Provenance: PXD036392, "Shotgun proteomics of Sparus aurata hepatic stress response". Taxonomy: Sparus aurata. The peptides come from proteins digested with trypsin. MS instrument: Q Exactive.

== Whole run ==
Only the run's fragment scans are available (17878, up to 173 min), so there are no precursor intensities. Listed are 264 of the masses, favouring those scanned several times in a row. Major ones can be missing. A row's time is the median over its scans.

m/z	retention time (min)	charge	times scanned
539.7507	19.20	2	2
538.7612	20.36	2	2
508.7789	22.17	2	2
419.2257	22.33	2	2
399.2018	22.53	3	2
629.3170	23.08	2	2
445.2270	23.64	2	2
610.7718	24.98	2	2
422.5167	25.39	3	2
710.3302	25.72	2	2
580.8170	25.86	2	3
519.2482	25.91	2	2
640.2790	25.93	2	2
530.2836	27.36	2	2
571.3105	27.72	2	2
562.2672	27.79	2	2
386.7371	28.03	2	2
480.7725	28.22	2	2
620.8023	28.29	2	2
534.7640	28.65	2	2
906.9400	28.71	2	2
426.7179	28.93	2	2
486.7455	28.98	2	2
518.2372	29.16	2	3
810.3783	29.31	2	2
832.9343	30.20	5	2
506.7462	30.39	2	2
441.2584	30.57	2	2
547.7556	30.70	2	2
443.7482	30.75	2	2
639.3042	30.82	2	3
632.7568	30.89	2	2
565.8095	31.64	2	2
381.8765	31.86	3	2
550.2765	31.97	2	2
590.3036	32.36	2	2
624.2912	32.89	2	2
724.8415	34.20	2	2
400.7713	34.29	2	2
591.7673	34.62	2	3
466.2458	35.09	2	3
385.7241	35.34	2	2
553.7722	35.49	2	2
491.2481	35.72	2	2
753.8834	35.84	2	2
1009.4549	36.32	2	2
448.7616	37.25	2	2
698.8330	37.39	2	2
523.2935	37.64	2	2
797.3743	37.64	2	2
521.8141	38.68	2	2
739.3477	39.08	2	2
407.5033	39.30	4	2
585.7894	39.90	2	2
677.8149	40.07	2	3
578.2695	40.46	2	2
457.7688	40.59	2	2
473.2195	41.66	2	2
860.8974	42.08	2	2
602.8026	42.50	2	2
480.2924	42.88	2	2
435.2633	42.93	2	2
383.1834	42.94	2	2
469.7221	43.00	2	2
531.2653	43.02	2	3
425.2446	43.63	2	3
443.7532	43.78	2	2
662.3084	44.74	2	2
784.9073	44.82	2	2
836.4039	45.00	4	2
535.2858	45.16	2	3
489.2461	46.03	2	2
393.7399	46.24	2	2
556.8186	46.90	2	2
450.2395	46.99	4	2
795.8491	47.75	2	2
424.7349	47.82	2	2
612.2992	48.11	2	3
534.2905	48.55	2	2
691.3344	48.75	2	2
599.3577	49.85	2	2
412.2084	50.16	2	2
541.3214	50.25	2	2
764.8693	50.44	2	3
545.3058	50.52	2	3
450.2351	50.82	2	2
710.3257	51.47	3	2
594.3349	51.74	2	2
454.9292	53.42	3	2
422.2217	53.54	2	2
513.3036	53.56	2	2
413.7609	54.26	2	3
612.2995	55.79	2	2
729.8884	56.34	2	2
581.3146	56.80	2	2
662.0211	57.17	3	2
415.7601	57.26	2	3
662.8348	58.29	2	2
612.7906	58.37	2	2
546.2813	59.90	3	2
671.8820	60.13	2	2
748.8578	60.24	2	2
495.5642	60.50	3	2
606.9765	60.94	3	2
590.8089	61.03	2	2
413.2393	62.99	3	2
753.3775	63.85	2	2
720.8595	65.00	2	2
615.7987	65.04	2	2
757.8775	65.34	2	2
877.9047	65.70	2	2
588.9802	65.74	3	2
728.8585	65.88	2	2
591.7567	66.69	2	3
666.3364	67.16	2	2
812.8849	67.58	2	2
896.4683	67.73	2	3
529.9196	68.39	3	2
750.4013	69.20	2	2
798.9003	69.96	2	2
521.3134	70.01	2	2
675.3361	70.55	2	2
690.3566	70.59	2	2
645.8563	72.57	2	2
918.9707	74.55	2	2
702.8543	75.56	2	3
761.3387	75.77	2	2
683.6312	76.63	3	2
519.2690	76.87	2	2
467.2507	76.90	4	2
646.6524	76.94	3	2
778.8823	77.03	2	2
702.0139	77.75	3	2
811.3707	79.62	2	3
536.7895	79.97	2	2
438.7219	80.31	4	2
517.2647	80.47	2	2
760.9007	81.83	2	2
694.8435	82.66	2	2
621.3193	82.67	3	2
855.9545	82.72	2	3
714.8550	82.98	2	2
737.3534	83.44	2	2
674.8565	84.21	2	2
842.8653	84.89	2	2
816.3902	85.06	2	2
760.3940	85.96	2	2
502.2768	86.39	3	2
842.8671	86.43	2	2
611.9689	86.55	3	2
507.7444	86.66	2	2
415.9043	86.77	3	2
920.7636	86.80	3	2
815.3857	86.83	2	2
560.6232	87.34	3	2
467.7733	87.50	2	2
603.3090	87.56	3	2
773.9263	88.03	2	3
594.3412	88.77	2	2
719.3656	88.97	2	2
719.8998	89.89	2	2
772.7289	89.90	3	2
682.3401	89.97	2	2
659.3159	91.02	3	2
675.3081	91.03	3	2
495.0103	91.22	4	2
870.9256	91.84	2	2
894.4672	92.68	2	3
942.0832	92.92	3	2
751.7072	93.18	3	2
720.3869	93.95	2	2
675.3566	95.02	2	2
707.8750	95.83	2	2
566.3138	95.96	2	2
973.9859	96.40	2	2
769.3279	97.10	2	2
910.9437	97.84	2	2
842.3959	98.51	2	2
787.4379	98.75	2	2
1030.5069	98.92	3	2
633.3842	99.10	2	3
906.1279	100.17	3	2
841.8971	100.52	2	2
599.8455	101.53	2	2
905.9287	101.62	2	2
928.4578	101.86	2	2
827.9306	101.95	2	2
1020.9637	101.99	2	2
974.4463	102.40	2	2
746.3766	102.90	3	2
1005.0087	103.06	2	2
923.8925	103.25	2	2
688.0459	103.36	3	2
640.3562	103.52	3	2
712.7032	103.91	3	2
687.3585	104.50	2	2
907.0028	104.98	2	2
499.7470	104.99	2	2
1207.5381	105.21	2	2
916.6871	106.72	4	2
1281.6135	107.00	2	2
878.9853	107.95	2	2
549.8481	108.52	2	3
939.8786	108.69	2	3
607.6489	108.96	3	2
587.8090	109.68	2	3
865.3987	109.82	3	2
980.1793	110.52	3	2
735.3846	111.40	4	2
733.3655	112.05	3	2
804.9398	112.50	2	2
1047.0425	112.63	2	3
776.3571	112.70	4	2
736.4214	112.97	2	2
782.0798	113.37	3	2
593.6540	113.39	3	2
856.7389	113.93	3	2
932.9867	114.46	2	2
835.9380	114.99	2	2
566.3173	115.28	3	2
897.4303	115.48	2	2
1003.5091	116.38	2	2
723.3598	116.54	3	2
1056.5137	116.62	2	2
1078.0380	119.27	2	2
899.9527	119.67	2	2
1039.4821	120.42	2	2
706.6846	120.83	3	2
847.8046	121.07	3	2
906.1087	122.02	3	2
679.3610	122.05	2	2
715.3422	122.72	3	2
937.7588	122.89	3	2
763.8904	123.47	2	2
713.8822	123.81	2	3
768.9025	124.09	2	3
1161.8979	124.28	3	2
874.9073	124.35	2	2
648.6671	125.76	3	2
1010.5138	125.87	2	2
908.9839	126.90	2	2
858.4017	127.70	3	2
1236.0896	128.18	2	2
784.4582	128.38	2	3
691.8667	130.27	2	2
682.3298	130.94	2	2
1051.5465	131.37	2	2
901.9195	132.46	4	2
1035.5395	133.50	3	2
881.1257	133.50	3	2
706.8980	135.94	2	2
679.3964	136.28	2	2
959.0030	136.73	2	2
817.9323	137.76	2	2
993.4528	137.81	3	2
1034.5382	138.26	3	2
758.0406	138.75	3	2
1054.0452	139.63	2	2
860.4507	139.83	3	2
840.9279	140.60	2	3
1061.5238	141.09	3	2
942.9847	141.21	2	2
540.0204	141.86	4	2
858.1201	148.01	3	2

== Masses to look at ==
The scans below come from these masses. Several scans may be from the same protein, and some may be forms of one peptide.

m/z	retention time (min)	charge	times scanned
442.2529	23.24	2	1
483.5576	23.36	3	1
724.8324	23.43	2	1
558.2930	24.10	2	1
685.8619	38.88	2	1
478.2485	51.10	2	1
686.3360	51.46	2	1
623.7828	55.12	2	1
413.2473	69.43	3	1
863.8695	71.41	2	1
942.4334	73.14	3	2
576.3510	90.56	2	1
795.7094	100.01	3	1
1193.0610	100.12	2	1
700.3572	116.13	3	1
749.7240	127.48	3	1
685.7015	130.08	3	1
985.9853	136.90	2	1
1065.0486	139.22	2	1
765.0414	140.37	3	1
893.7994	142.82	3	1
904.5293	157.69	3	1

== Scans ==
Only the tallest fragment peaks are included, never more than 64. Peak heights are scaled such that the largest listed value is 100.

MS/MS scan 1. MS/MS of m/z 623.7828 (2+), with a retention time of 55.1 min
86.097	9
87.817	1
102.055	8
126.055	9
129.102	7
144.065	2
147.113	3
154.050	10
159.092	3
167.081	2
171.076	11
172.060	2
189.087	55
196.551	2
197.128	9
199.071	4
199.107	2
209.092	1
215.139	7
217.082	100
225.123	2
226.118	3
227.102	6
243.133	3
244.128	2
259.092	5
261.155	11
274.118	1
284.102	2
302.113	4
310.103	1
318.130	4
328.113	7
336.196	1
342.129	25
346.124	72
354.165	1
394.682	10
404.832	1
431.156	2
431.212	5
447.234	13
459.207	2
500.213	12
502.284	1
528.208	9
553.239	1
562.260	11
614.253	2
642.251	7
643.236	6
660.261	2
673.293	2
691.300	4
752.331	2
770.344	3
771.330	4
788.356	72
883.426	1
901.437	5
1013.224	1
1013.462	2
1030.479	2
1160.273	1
Peaks accounted for: {"147.11": "y_1", "261.16": "y_2", "447.23": "y_3", "562.26": "y_4", "691.30": "y_5", "788.36": "y_6", "394.68": "y_6^2", "901.44": "y_7", "1030.48": "y_8", "217.08": "b_2", "346.12": "b_3", "459.21": "b_4", "129.10": "y_1-H2O", "244.13": "y_2-NH3", "673.29": "y_5-H2O", "770.34": "y_6-H2O", "771.33": "y_6-NH3", "883.43": "y_7-H2O", "1013.46": "y_8-NH3", "199.07": "b_2-H2O", "328.11": "b_3-H2O", "189.09": "a_2", "318.13": "a_3", "431.21": "a_4", "199.11": "internal PE-CO", "209.09": "internal PE-H2O", "215.14": "internal EI-CO", "225.12": "internal EI-H2O", "227.10": "internal PE", "243.13": "internal EI", "259.09": "internal EE", "274.12": "internal DW-CO", "302.11": "internal DW", "342.13": "internal PED", "431.16": "internal EDW", "528.21": "internal PEDW", "642.25": "internal PEDWN", "86.10": "Imm-L/I", "102.06": "Imm-E", "159.09": "Imm-W"}
ID: SEEIPEDWNK [99%]
From: Protein disulfide-isomerase (LOC115582785, A0A671XF93)

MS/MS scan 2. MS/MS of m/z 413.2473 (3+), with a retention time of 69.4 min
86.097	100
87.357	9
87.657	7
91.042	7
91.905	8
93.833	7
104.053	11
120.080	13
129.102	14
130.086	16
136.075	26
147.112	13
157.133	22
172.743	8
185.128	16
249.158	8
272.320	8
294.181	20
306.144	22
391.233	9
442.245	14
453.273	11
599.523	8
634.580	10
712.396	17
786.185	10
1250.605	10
Peaks accounted for: none made
ID: no confident match

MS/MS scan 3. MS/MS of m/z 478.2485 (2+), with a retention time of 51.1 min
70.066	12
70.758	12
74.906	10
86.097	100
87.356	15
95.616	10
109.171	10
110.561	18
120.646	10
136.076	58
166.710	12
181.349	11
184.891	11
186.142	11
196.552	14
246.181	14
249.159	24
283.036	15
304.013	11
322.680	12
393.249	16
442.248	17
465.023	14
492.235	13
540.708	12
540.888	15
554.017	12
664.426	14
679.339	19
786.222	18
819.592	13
Peaks accounted for: {"246.18": "y_2", "393.25": "y_3", "679.34": "y_7", "249.16": "a_2", "86.10": "Imm-L/I", "136.08": "Imm-Y"}
ID: LYGGGDFVK [90%]
From: ATP synthase-coupling factor 6, mitochondrial (ATP5J, A0A2D1CM77)

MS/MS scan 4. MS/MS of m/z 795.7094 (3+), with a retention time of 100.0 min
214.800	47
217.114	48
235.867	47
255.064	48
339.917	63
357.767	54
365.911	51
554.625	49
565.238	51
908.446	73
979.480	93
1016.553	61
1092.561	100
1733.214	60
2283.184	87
Peaks accounted for: {"908.45": "y_7", "979.48": "y_8", "1092.56": "y_9"}
ID: MTGQNEGFTAQQLAEQETFVR [60%] or another sequence or form [40%]
From: Uridylate-specific endoribonuclease (ENDOU, A0A671TIF3), if the peptide is right

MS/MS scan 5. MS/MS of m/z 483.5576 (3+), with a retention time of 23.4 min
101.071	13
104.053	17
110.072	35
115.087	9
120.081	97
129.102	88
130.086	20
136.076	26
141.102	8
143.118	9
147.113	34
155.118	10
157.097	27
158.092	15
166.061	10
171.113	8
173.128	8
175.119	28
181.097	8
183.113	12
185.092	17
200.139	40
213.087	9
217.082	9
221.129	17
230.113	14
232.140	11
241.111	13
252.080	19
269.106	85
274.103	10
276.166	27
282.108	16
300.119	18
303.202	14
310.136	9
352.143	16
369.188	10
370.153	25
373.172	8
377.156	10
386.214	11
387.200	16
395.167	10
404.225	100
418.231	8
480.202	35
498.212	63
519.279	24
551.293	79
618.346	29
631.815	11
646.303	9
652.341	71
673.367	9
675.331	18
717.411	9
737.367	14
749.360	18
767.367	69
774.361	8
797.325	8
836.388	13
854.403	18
Peaks accounted for: {"175.12": "y_1", "276.17": "y_2", "404.23": "y_3", "551.29": "y_4", "652.34": "y_5", "767.37": "y_6", "854.40": "y_7", "269.11": "b_2", "370.15": "b_3", "498.21": "b_4", "797.33": "b_7", "158.09": "y_1-NH3", "386.21": "y_3-H2O", "387.20": "y_3-NH3", "749.36": "y_6-H2O", "836.39": "y_7-H2O", "352.14": "b_3-H2O", "480.20": "b_4-H2O", "241.11": "a_2", "157.10": "internal PS-CO", "185.09": "internal PS", "217.08": "internal DT", "230.11": "internal TQ", "282.11": "internal PSD-H2O", "300.12": "internal PSD", "101.07": "Imm-Q", "104.05": "Imm-M", "110.07": "Imm-H", "120.08": "Imm-F"}
ID: MHTQPSDTFQTR [99%]
From: GTP:AMP phosphotransferase AK3, mitochondrial (AK4, A0A671VDT3)
Looks chimeric with: VKPDNSSVVTDGVK/3 at m/z 482.26, with y_1 147.11, y_3 303.20, y_4 418.23, y_5 519.28, y_6 618.35, y_7 717.41

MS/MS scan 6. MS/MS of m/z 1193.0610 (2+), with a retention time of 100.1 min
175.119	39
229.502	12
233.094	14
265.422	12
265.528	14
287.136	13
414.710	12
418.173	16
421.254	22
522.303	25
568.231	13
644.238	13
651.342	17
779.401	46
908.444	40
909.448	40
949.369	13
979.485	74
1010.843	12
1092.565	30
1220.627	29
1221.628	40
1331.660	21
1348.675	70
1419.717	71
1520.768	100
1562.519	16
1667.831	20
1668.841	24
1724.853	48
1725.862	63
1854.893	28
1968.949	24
Peaks accounted for: {"175.12": "y_1", "421.25": "y_3", "522.30": "y_4", "651.34": "y_5", "779.40": "y_6", "908.44": "y_7", "979.49": "y_8", "1092.57": "y_9", "1220.63": "y_10", "1348.68": "y_11", "1419.72": "y_12", "1520.77": "y_13", "1667.83": "y_14", "1724.85": "y_15", "233.09": "b_2", "418.17": "b_4", "1331.66": "y_11-NH3", "644.24": "b_6-NH3", "949.37": "b_9-NH3", "287.14": "internal TGQ", "909.45": "y_7 isotope", "1221.63": "y_10 isotope", "1668.84": "y_14 isotope", "1725.86": "y_15 isotope"}
ID: MTGQNEGFTAQQLAEQETFVR [99%]
From: Uridylate-specific endoribonuclease (ENDOU, A0A671TIF3)

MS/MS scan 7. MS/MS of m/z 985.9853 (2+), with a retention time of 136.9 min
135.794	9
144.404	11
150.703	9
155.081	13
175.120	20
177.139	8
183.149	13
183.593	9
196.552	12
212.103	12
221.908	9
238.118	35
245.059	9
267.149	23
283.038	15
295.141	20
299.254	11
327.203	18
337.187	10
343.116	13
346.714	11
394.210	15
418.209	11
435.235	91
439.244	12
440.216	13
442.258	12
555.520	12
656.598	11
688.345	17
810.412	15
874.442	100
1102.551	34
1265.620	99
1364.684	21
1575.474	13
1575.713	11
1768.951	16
Peaks accounted for: {"175.12": "y_1", "435.24": "y_3", "874.44": "y_7", "1102.55": "y_9", "1265.62": "y_10", "1364.68": "y_11", "810.41": "y_14^2", "295.14": "b_2", "418.21": "y_3-NH3", "688.35": "b_7-H2O", "267.15": "a_2", "155.08": "internal GP", "212.10": "internal GPG", "440.22": "internal PLND"}
ID: FFGPGTVYDLPLNDPYR [99%]
From: Selenoprotein J (A0A671UJ02)

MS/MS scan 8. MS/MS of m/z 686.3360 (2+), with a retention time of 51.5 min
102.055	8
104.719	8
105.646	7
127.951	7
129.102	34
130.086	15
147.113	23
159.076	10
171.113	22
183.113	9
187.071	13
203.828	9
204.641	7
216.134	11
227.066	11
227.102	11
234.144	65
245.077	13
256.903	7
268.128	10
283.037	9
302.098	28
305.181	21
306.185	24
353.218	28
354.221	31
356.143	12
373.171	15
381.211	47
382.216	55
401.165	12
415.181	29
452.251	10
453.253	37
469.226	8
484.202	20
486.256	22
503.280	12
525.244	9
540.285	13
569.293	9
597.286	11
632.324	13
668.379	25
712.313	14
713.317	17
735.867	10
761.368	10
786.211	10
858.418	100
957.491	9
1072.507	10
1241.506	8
Peaks accounted for: {"147.11": "y_1", "503.28": "y_4", "632.32": "y_5", "761.37": "y_6", "858.42": "y_7", "957.49": "y_8", "1072.51": "y_9", "171.11": "b_2", "415.18": "b_4", "129.10": "y_1-H2O", "130.09": "y_1-NH3", "486.26": "y_4-NH3", "302.10": "internal GED", "356.14": "internal PEE", "401.17": "internal GEDV", "484.20": "internal PEEQ", "597.29": "internal PEEQL", "712.31": "internal PEEQLD", "102.06": "Imm-E"}
ID: LGEDVPEEQLDK [99%]
From: long-chain-fatty-acid--CoA ligase (LOC115581497, A0A671UFA4)

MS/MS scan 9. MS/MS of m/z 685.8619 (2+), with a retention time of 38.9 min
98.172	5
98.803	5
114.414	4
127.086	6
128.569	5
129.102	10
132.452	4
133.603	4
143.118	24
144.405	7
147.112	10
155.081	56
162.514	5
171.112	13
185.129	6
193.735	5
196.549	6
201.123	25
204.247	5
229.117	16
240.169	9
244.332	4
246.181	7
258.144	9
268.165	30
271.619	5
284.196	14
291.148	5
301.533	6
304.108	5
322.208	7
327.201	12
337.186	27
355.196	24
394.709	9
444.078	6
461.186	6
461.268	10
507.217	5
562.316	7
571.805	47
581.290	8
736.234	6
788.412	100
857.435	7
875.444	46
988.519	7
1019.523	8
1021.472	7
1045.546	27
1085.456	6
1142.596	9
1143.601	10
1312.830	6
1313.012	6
Peaks accounted for: {"147.11": "y_1", "246.18": "y_2", "461.27": "y_4", "562.32": "y_5", "788.41": "y_7", "394.71": "y_7^2", "875.44": "y_8", "988.52": "y_9", "1045.55": "y_10", "1142.60": "y_11", "571.81": "y_11^2", "229.12": "b_2", "129.10": "y_1-H2O", "857.44": "y_8-H2O", "201.12": "a_2", "127.09": "internal PG-CO", "143.12": "internal GL-CO", "155.08": "internal PG", "171.11": "internal GL", "258.14": "internal GLS", "268.17": "internal PGL", "355.20": "internal PGLS", "581.29": "internal PGLSPE", "1143.60": "y_11 isotope"}
ID: VEPGLSPETSQVK [99%]
From: Filamin A (flna, A0A671TL89)

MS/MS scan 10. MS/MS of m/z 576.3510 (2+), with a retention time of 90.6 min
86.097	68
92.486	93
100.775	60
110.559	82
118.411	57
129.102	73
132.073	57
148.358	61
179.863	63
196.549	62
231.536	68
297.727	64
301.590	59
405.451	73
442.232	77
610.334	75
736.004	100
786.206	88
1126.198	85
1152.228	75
Peaks accounted for: none made
ID: none found

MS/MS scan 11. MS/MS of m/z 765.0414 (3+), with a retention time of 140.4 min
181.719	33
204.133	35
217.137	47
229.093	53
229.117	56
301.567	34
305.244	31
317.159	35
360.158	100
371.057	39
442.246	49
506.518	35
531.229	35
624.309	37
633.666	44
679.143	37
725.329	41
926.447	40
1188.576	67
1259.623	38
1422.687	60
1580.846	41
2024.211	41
Peaks accounted for: {"204.13": "y_2", "725.33": "y_6", "1188.58": "y_11", "1259.62": "y_12", "1422.69": "y_13", "229.12": "b_2", "360.16": "b_3"}
ID: LDMLVNNAYAGVHAVFENMGK [90%]
From: Dehydrogenase/reductase (SDR family) member 1 (DHRS1, A0A671XF69)

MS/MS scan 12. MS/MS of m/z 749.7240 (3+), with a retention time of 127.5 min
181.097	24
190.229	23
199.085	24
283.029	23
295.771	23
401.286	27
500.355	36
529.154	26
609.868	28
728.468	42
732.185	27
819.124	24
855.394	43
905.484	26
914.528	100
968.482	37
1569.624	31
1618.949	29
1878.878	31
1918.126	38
Peaks accounted for: none made
ID: no reliable match

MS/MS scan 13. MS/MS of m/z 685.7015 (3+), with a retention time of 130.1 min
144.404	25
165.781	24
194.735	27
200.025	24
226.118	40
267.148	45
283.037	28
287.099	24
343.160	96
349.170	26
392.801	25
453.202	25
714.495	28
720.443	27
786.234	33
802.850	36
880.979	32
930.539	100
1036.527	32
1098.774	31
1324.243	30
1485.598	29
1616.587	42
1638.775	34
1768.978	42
Peaks accounted for: {"349.17": "y_3", "1036.53": "y_9", "880.98": "y_15^2", "267.15": "a_2"}
ID: FFQLLDRVPQISVYSDK [60%] or another sequence or form [40%]
From: Bile salt export pump (ABCB11, A0A671Y7U9), if the peptide is right

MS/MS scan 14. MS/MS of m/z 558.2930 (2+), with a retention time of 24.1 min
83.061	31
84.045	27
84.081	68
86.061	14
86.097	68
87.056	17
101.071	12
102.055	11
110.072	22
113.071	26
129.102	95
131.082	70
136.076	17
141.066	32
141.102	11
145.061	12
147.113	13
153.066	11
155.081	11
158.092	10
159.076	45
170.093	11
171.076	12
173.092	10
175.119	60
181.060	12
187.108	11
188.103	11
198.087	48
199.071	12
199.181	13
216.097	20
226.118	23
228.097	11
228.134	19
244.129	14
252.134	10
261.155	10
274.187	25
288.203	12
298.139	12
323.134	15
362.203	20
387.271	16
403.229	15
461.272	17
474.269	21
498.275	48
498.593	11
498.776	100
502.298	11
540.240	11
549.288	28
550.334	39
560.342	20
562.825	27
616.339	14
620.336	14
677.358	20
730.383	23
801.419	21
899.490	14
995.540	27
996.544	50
Peaks accounted for: {"175.12": "y_1", "274.19": "y_2", "403.23": "y_3", "502.30": "y_4", "616.34": "y_5", "730.38": "y_6", "801.42": "y_7", "216.10": "b_2", "158.09": "y_1-NH3", "198.09": "b_2-H2O", "199.07": "b_2-NH3", "298.14": "b_3-NH3", "101.07": "a_1", "188.10": "a_2", "549.29": "precursor-H2O^2", "84.05": "Imm-E-H2O", "87.06": "Imm-N", "102.06": "Imm-E"}
ID: QSVANNVEVR [99%]
From: AP-1 complex subunit mu-2 (AP1M2, A0A671YQC3)

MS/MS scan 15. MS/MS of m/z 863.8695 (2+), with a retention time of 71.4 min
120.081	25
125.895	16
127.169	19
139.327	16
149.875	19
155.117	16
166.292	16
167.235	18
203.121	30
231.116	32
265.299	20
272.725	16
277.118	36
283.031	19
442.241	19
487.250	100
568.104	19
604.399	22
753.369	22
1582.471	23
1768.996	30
Peaks accounted for: {"487.25": "y_4", "231.12": "b_2", "203.12": "a_2", "120.08": "Imm-F"}
ID: VMFEMSEEGAEPQDK [60%] or another sequence or form [40%]
From: Angiotensinogen (AGT, A0A671TR53), if the peptide is right

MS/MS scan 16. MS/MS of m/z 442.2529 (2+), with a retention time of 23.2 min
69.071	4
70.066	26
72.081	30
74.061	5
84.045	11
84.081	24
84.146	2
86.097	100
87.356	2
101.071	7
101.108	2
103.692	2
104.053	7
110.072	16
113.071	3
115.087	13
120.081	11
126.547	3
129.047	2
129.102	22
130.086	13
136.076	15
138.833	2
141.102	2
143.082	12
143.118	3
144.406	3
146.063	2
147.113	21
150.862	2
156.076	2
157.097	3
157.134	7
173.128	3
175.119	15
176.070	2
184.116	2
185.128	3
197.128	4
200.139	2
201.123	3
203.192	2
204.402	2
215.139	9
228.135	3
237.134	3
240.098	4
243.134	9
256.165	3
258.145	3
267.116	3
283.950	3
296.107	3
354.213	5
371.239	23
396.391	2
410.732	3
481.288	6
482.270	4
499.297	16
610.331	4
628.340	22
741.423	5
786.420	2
Peaks accounted for: {"175.12": "y_1", "371.24": "y_3", "499.30": "y_4", "628.34": "y_5", "741.42": "y_6", "143.08": "b_2", "256.17": "b_3", "354.21": "y_3-NH3", "481.29": "y_4-H2O", "482.27": "y_4-NH3", "115.09": "a_2", "157.13": "internal AI-CO", "185.13": "internal AI", "197.13": "internal PV", "215.14": "internal IE-CO", "243.13": "internal IE", "70.07": "Imm-P", "72.08": "Imm-V", "84.05": "Imm-E-H2O", "86.10": "Imm-L/I", "101.07": "Imm-Q"}
ID: AAIEQPVR [99%]
From: Transmembrane 9 superfamily member (tm9sf5, A0A671UZ79)

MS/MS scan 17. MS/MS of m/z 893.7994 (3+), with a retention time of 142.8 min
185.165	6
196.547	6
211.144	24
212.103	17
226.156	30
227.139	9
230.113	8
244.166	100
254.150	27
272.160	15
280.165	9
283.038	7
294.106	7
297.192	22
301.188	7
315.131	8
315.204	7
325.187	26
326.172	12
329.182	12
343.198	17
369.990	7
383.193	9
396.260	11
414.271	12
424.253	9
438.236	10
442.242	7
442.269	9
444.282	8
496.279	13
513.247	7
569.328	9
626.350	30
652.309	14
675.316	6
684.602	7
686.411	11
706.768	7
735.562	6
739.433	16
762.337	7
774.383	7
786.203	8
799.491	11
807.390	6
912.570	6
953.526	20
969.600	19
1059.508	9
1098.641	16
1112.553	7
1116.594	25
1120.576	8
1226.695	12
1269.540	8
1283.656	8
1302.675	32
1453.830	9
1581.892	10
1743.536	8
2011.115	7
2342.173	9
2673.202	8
Peaks accounted for: {"244.17": "y_2", "444.28": "y_4", "686.41": "y_6", "799.49": "y_7", "912.57": "y_8", "969.60": "y_9", "1098.64": "y_10", "1226.70": "y_11", "1453.83": "y_13", "1581.89": "y_14", "1283.66": "y_23^2", "272.16": "b_3", "343.20": "b_4", "442.27": "b_5", "226.16": "y_2-H2O", "227.14": "y_2-NH3", "254.15": "b_3-H2O", "325.19": "b_4-H2O", "424.25": "b_5-H2O", "315.20": "a_4", "414.27": "a_5", "212.10": "internal GTA-H2O", "230.11": "internal GTA", "315.13": "internal QEG", "329.18": "internal GTAV"}
ID: LGTAVMSDWHQNLQEGLLELSLPK [99%]
From: Angiotensinogen (AGT, A0A671TR53)

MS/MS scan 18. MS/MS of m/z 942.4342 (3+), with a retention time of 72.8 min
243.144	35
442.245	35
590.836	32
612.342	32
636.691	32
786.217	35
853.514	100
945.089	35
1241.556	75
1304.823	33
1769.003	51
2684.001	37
Peaks accounted for: {"1241.56": "b_11"}
ID: QQSLMTSHGRDC[Carbamidomethyl]RMQADSLGDLYR [60%] or another sequence or form [40%]
From: Connector enhancer of kinase suppressor of Ras 2 (CNKSR2, A0A671W235), if the peptide is right

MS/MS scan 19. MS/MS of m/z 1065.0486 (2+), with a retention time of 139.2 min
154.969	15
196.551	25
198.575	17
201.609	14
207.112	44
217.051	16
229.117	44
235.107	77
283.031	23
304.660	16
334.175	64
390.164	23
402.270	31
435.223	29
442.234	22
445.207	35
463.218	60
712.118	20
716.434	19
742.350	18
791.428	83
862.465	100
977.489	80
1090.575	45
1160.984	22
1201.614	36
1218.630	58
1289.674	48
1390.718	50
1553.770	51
Peaks accounted for: {"402.27": "y_4", "791.43": "y_7", "862.47": "y_8", "977.49": "y_9", "1090.58": "y_10", "1218.63": "y_11", "1289.67": "y_12", "1390.72": "y_13", "1553.77": "y_14", "235.11": "b_2", "334.18": "b_3", "463.22": "b_4", "1201.61": "y_11-NH3", "445.21": "b_4-H2O", "207.11": "a_2", "435.22": "a_4", "229.12": "internal VE", "390.16": "internal PYE"}
ID: SFVEIYTAQLDAPYEAALK [99%]
From: Bile salt export pump (ABCB11, A0A671Y7U9)

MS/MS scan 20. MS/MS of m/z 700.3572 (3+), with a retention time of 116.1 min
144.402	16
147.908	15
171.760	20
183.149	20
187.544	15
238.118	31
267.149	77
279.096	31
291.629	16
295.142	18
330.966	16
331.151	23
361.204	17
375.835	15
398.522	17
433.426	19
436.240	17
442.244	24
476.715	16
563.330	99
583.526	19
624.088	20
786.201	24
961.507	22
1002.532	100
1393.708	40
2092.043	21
Against scan 7, the neutral mass is about 128.09 Da heavier. Recurring here: that scan's b_2. Moved by the same mass: scan 7's y_3 to 563.33 (y_4 here), y_7 to 1002.53 (y_8 here), y_10 to 1393.71 (y_11 here).
Peaks accounted for: {"563.33": "y_4", "1002.53": "y_8", "1393.71": "y_11", "295.14": "b_2", "267.15": "a_2", "279.10": "internal YD"}
ID: FFGPGTVYDLPLNDPYRK [60%] or another sequence or form [40%]
From: Selenoprotein J (A0A671UJ02), if the peptide is right

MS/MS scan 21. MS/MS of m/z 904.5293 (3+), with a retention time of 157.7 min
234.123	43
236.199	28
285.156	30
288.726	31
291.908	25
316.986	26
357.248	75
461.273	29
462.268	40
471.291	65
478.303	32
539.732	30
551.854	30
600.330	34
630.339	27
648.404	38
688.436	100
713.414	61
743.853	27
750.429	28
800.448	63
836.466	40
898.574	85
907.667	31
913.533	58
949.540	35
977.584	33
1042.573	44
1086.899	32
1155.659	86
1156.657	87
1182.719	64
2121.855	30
Peaks accounted for: {"357.25": "y_3", "471.29": "y_4", "600.33": "y_5", "713.41": "y_6", "800.45": "y_7", "913.53": "y_8", "1042.57": "y_9", "1155.66": "y_10", "836.47": "b_8", "949.54": "b_9", "234.12": "a_2", "285.16": "internal LGN", "462.27": "internal PPGPI", "478.30": "internal PGPII", "1156.66": "y_10 isotope"}
ID: NFPPGPIILPILGNILELSLENPLK [90%]
From: Cytochrome P450 2F2-like (LOC115585903, A0A671VJE1)

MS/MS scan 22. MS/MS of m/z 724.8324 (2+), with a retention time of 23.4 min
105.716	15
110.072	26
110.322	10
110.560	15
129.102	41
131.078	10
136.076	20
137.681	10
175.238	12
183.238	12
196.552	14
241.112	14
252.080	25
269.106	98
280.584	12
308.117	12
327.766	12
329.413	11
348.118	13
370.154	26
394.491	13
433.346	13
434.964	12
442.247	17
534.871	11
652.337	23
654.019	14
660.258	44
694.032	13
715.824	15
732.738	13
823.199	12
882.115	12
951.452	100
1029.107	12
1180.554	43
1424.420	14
The same neutral mass as scan 5, in a different charge state and at about the same time. Shared peaks include that scan's b_2, b_3 and y_5.
Peaks accounted for: {"652.34": "y_5", "951.45": "y_8", "1180.55": "y_10", "269.11": "b_2", "370.15": "b_3", "241.11": "a_2", "715.82": "precursor-H2O^2", "110.07": "Imm-H"}
ID: MHTQPSDTFQTR [90%]
From: GTP:AMP phosphotransferase AK3, mitochondrial (AK4, A0A671VDT3)

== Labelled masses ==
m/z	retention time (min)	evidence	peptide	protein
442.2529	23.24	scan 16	AAIEQPVR	tm9sf5
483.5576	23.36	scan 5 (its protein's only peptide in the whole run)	MHTQPSDTFQTR	AK4 (rests on one peptide)
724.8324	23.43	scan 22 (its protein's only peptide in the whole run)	MHTQPSDTFQTR	AK4 (rests on one peptide)
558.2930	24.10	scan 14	QSVANNVEVR	AP1M2
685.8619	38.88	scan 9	VEPGLSPETSQVK	flna
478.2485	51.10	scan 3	LYGGGDFVK	ATP5J
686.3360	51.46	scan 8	LGEDVPEEQLDK	long-chain-fatty-acid--CoA ligase (A0A671UFA4)
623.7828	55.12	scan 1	SEEIPEDWNK	Protein disulfide-isomerase (A0A671XF93)
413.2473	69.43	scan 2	unknown	-
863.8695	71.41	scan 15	VMFEMSEEGAEPQDK (uncertain)	AGT, if the peptide is right
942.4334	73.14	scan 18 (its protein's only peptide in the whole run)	QQSLMTSHGRDC[Carbamidomethyl]RMQADSLGDLYR (uncertain)	CNKSR2, if the peptide is right (rests on one peptide)
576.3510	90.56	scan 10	unknown	-
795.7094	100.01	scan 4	MTGQNEGFTAQQLAEQETFVR (uncertain)	ENDOU, if the peptide is right
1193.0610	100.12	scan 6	MTGQNEGFTAQQLAEQETFVR	ENDOU
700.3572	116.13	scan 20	FFGPGTVYDLPLNDPYRK (uncertain)	Selenoprotein J (A0A671UJ02), if the peptide is right
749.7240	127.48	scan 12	unknown	-
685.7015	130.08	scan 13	FFQLLDRVPQISVYSDK (uncertain)	ABCB11, if the peptide is right
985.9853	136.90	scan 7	FFGPGTVYDLPLNDPYR	Selenoprotein J (A0A671UJ02)
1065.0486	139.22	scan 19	SFVEIYTAQLDAPYEAALK	ABCB11
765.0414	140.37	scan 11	LDMLVNNAYAGVHAVFENMGK	DHRS1
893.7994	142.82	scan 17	LGTAVMSDWHQNLQEGLLELSLPK	AGT
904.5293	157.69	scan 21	NFPPGPIILPILGNILELSLENPLK	Cytochrome P450 2F2-like (A0A671VJE1)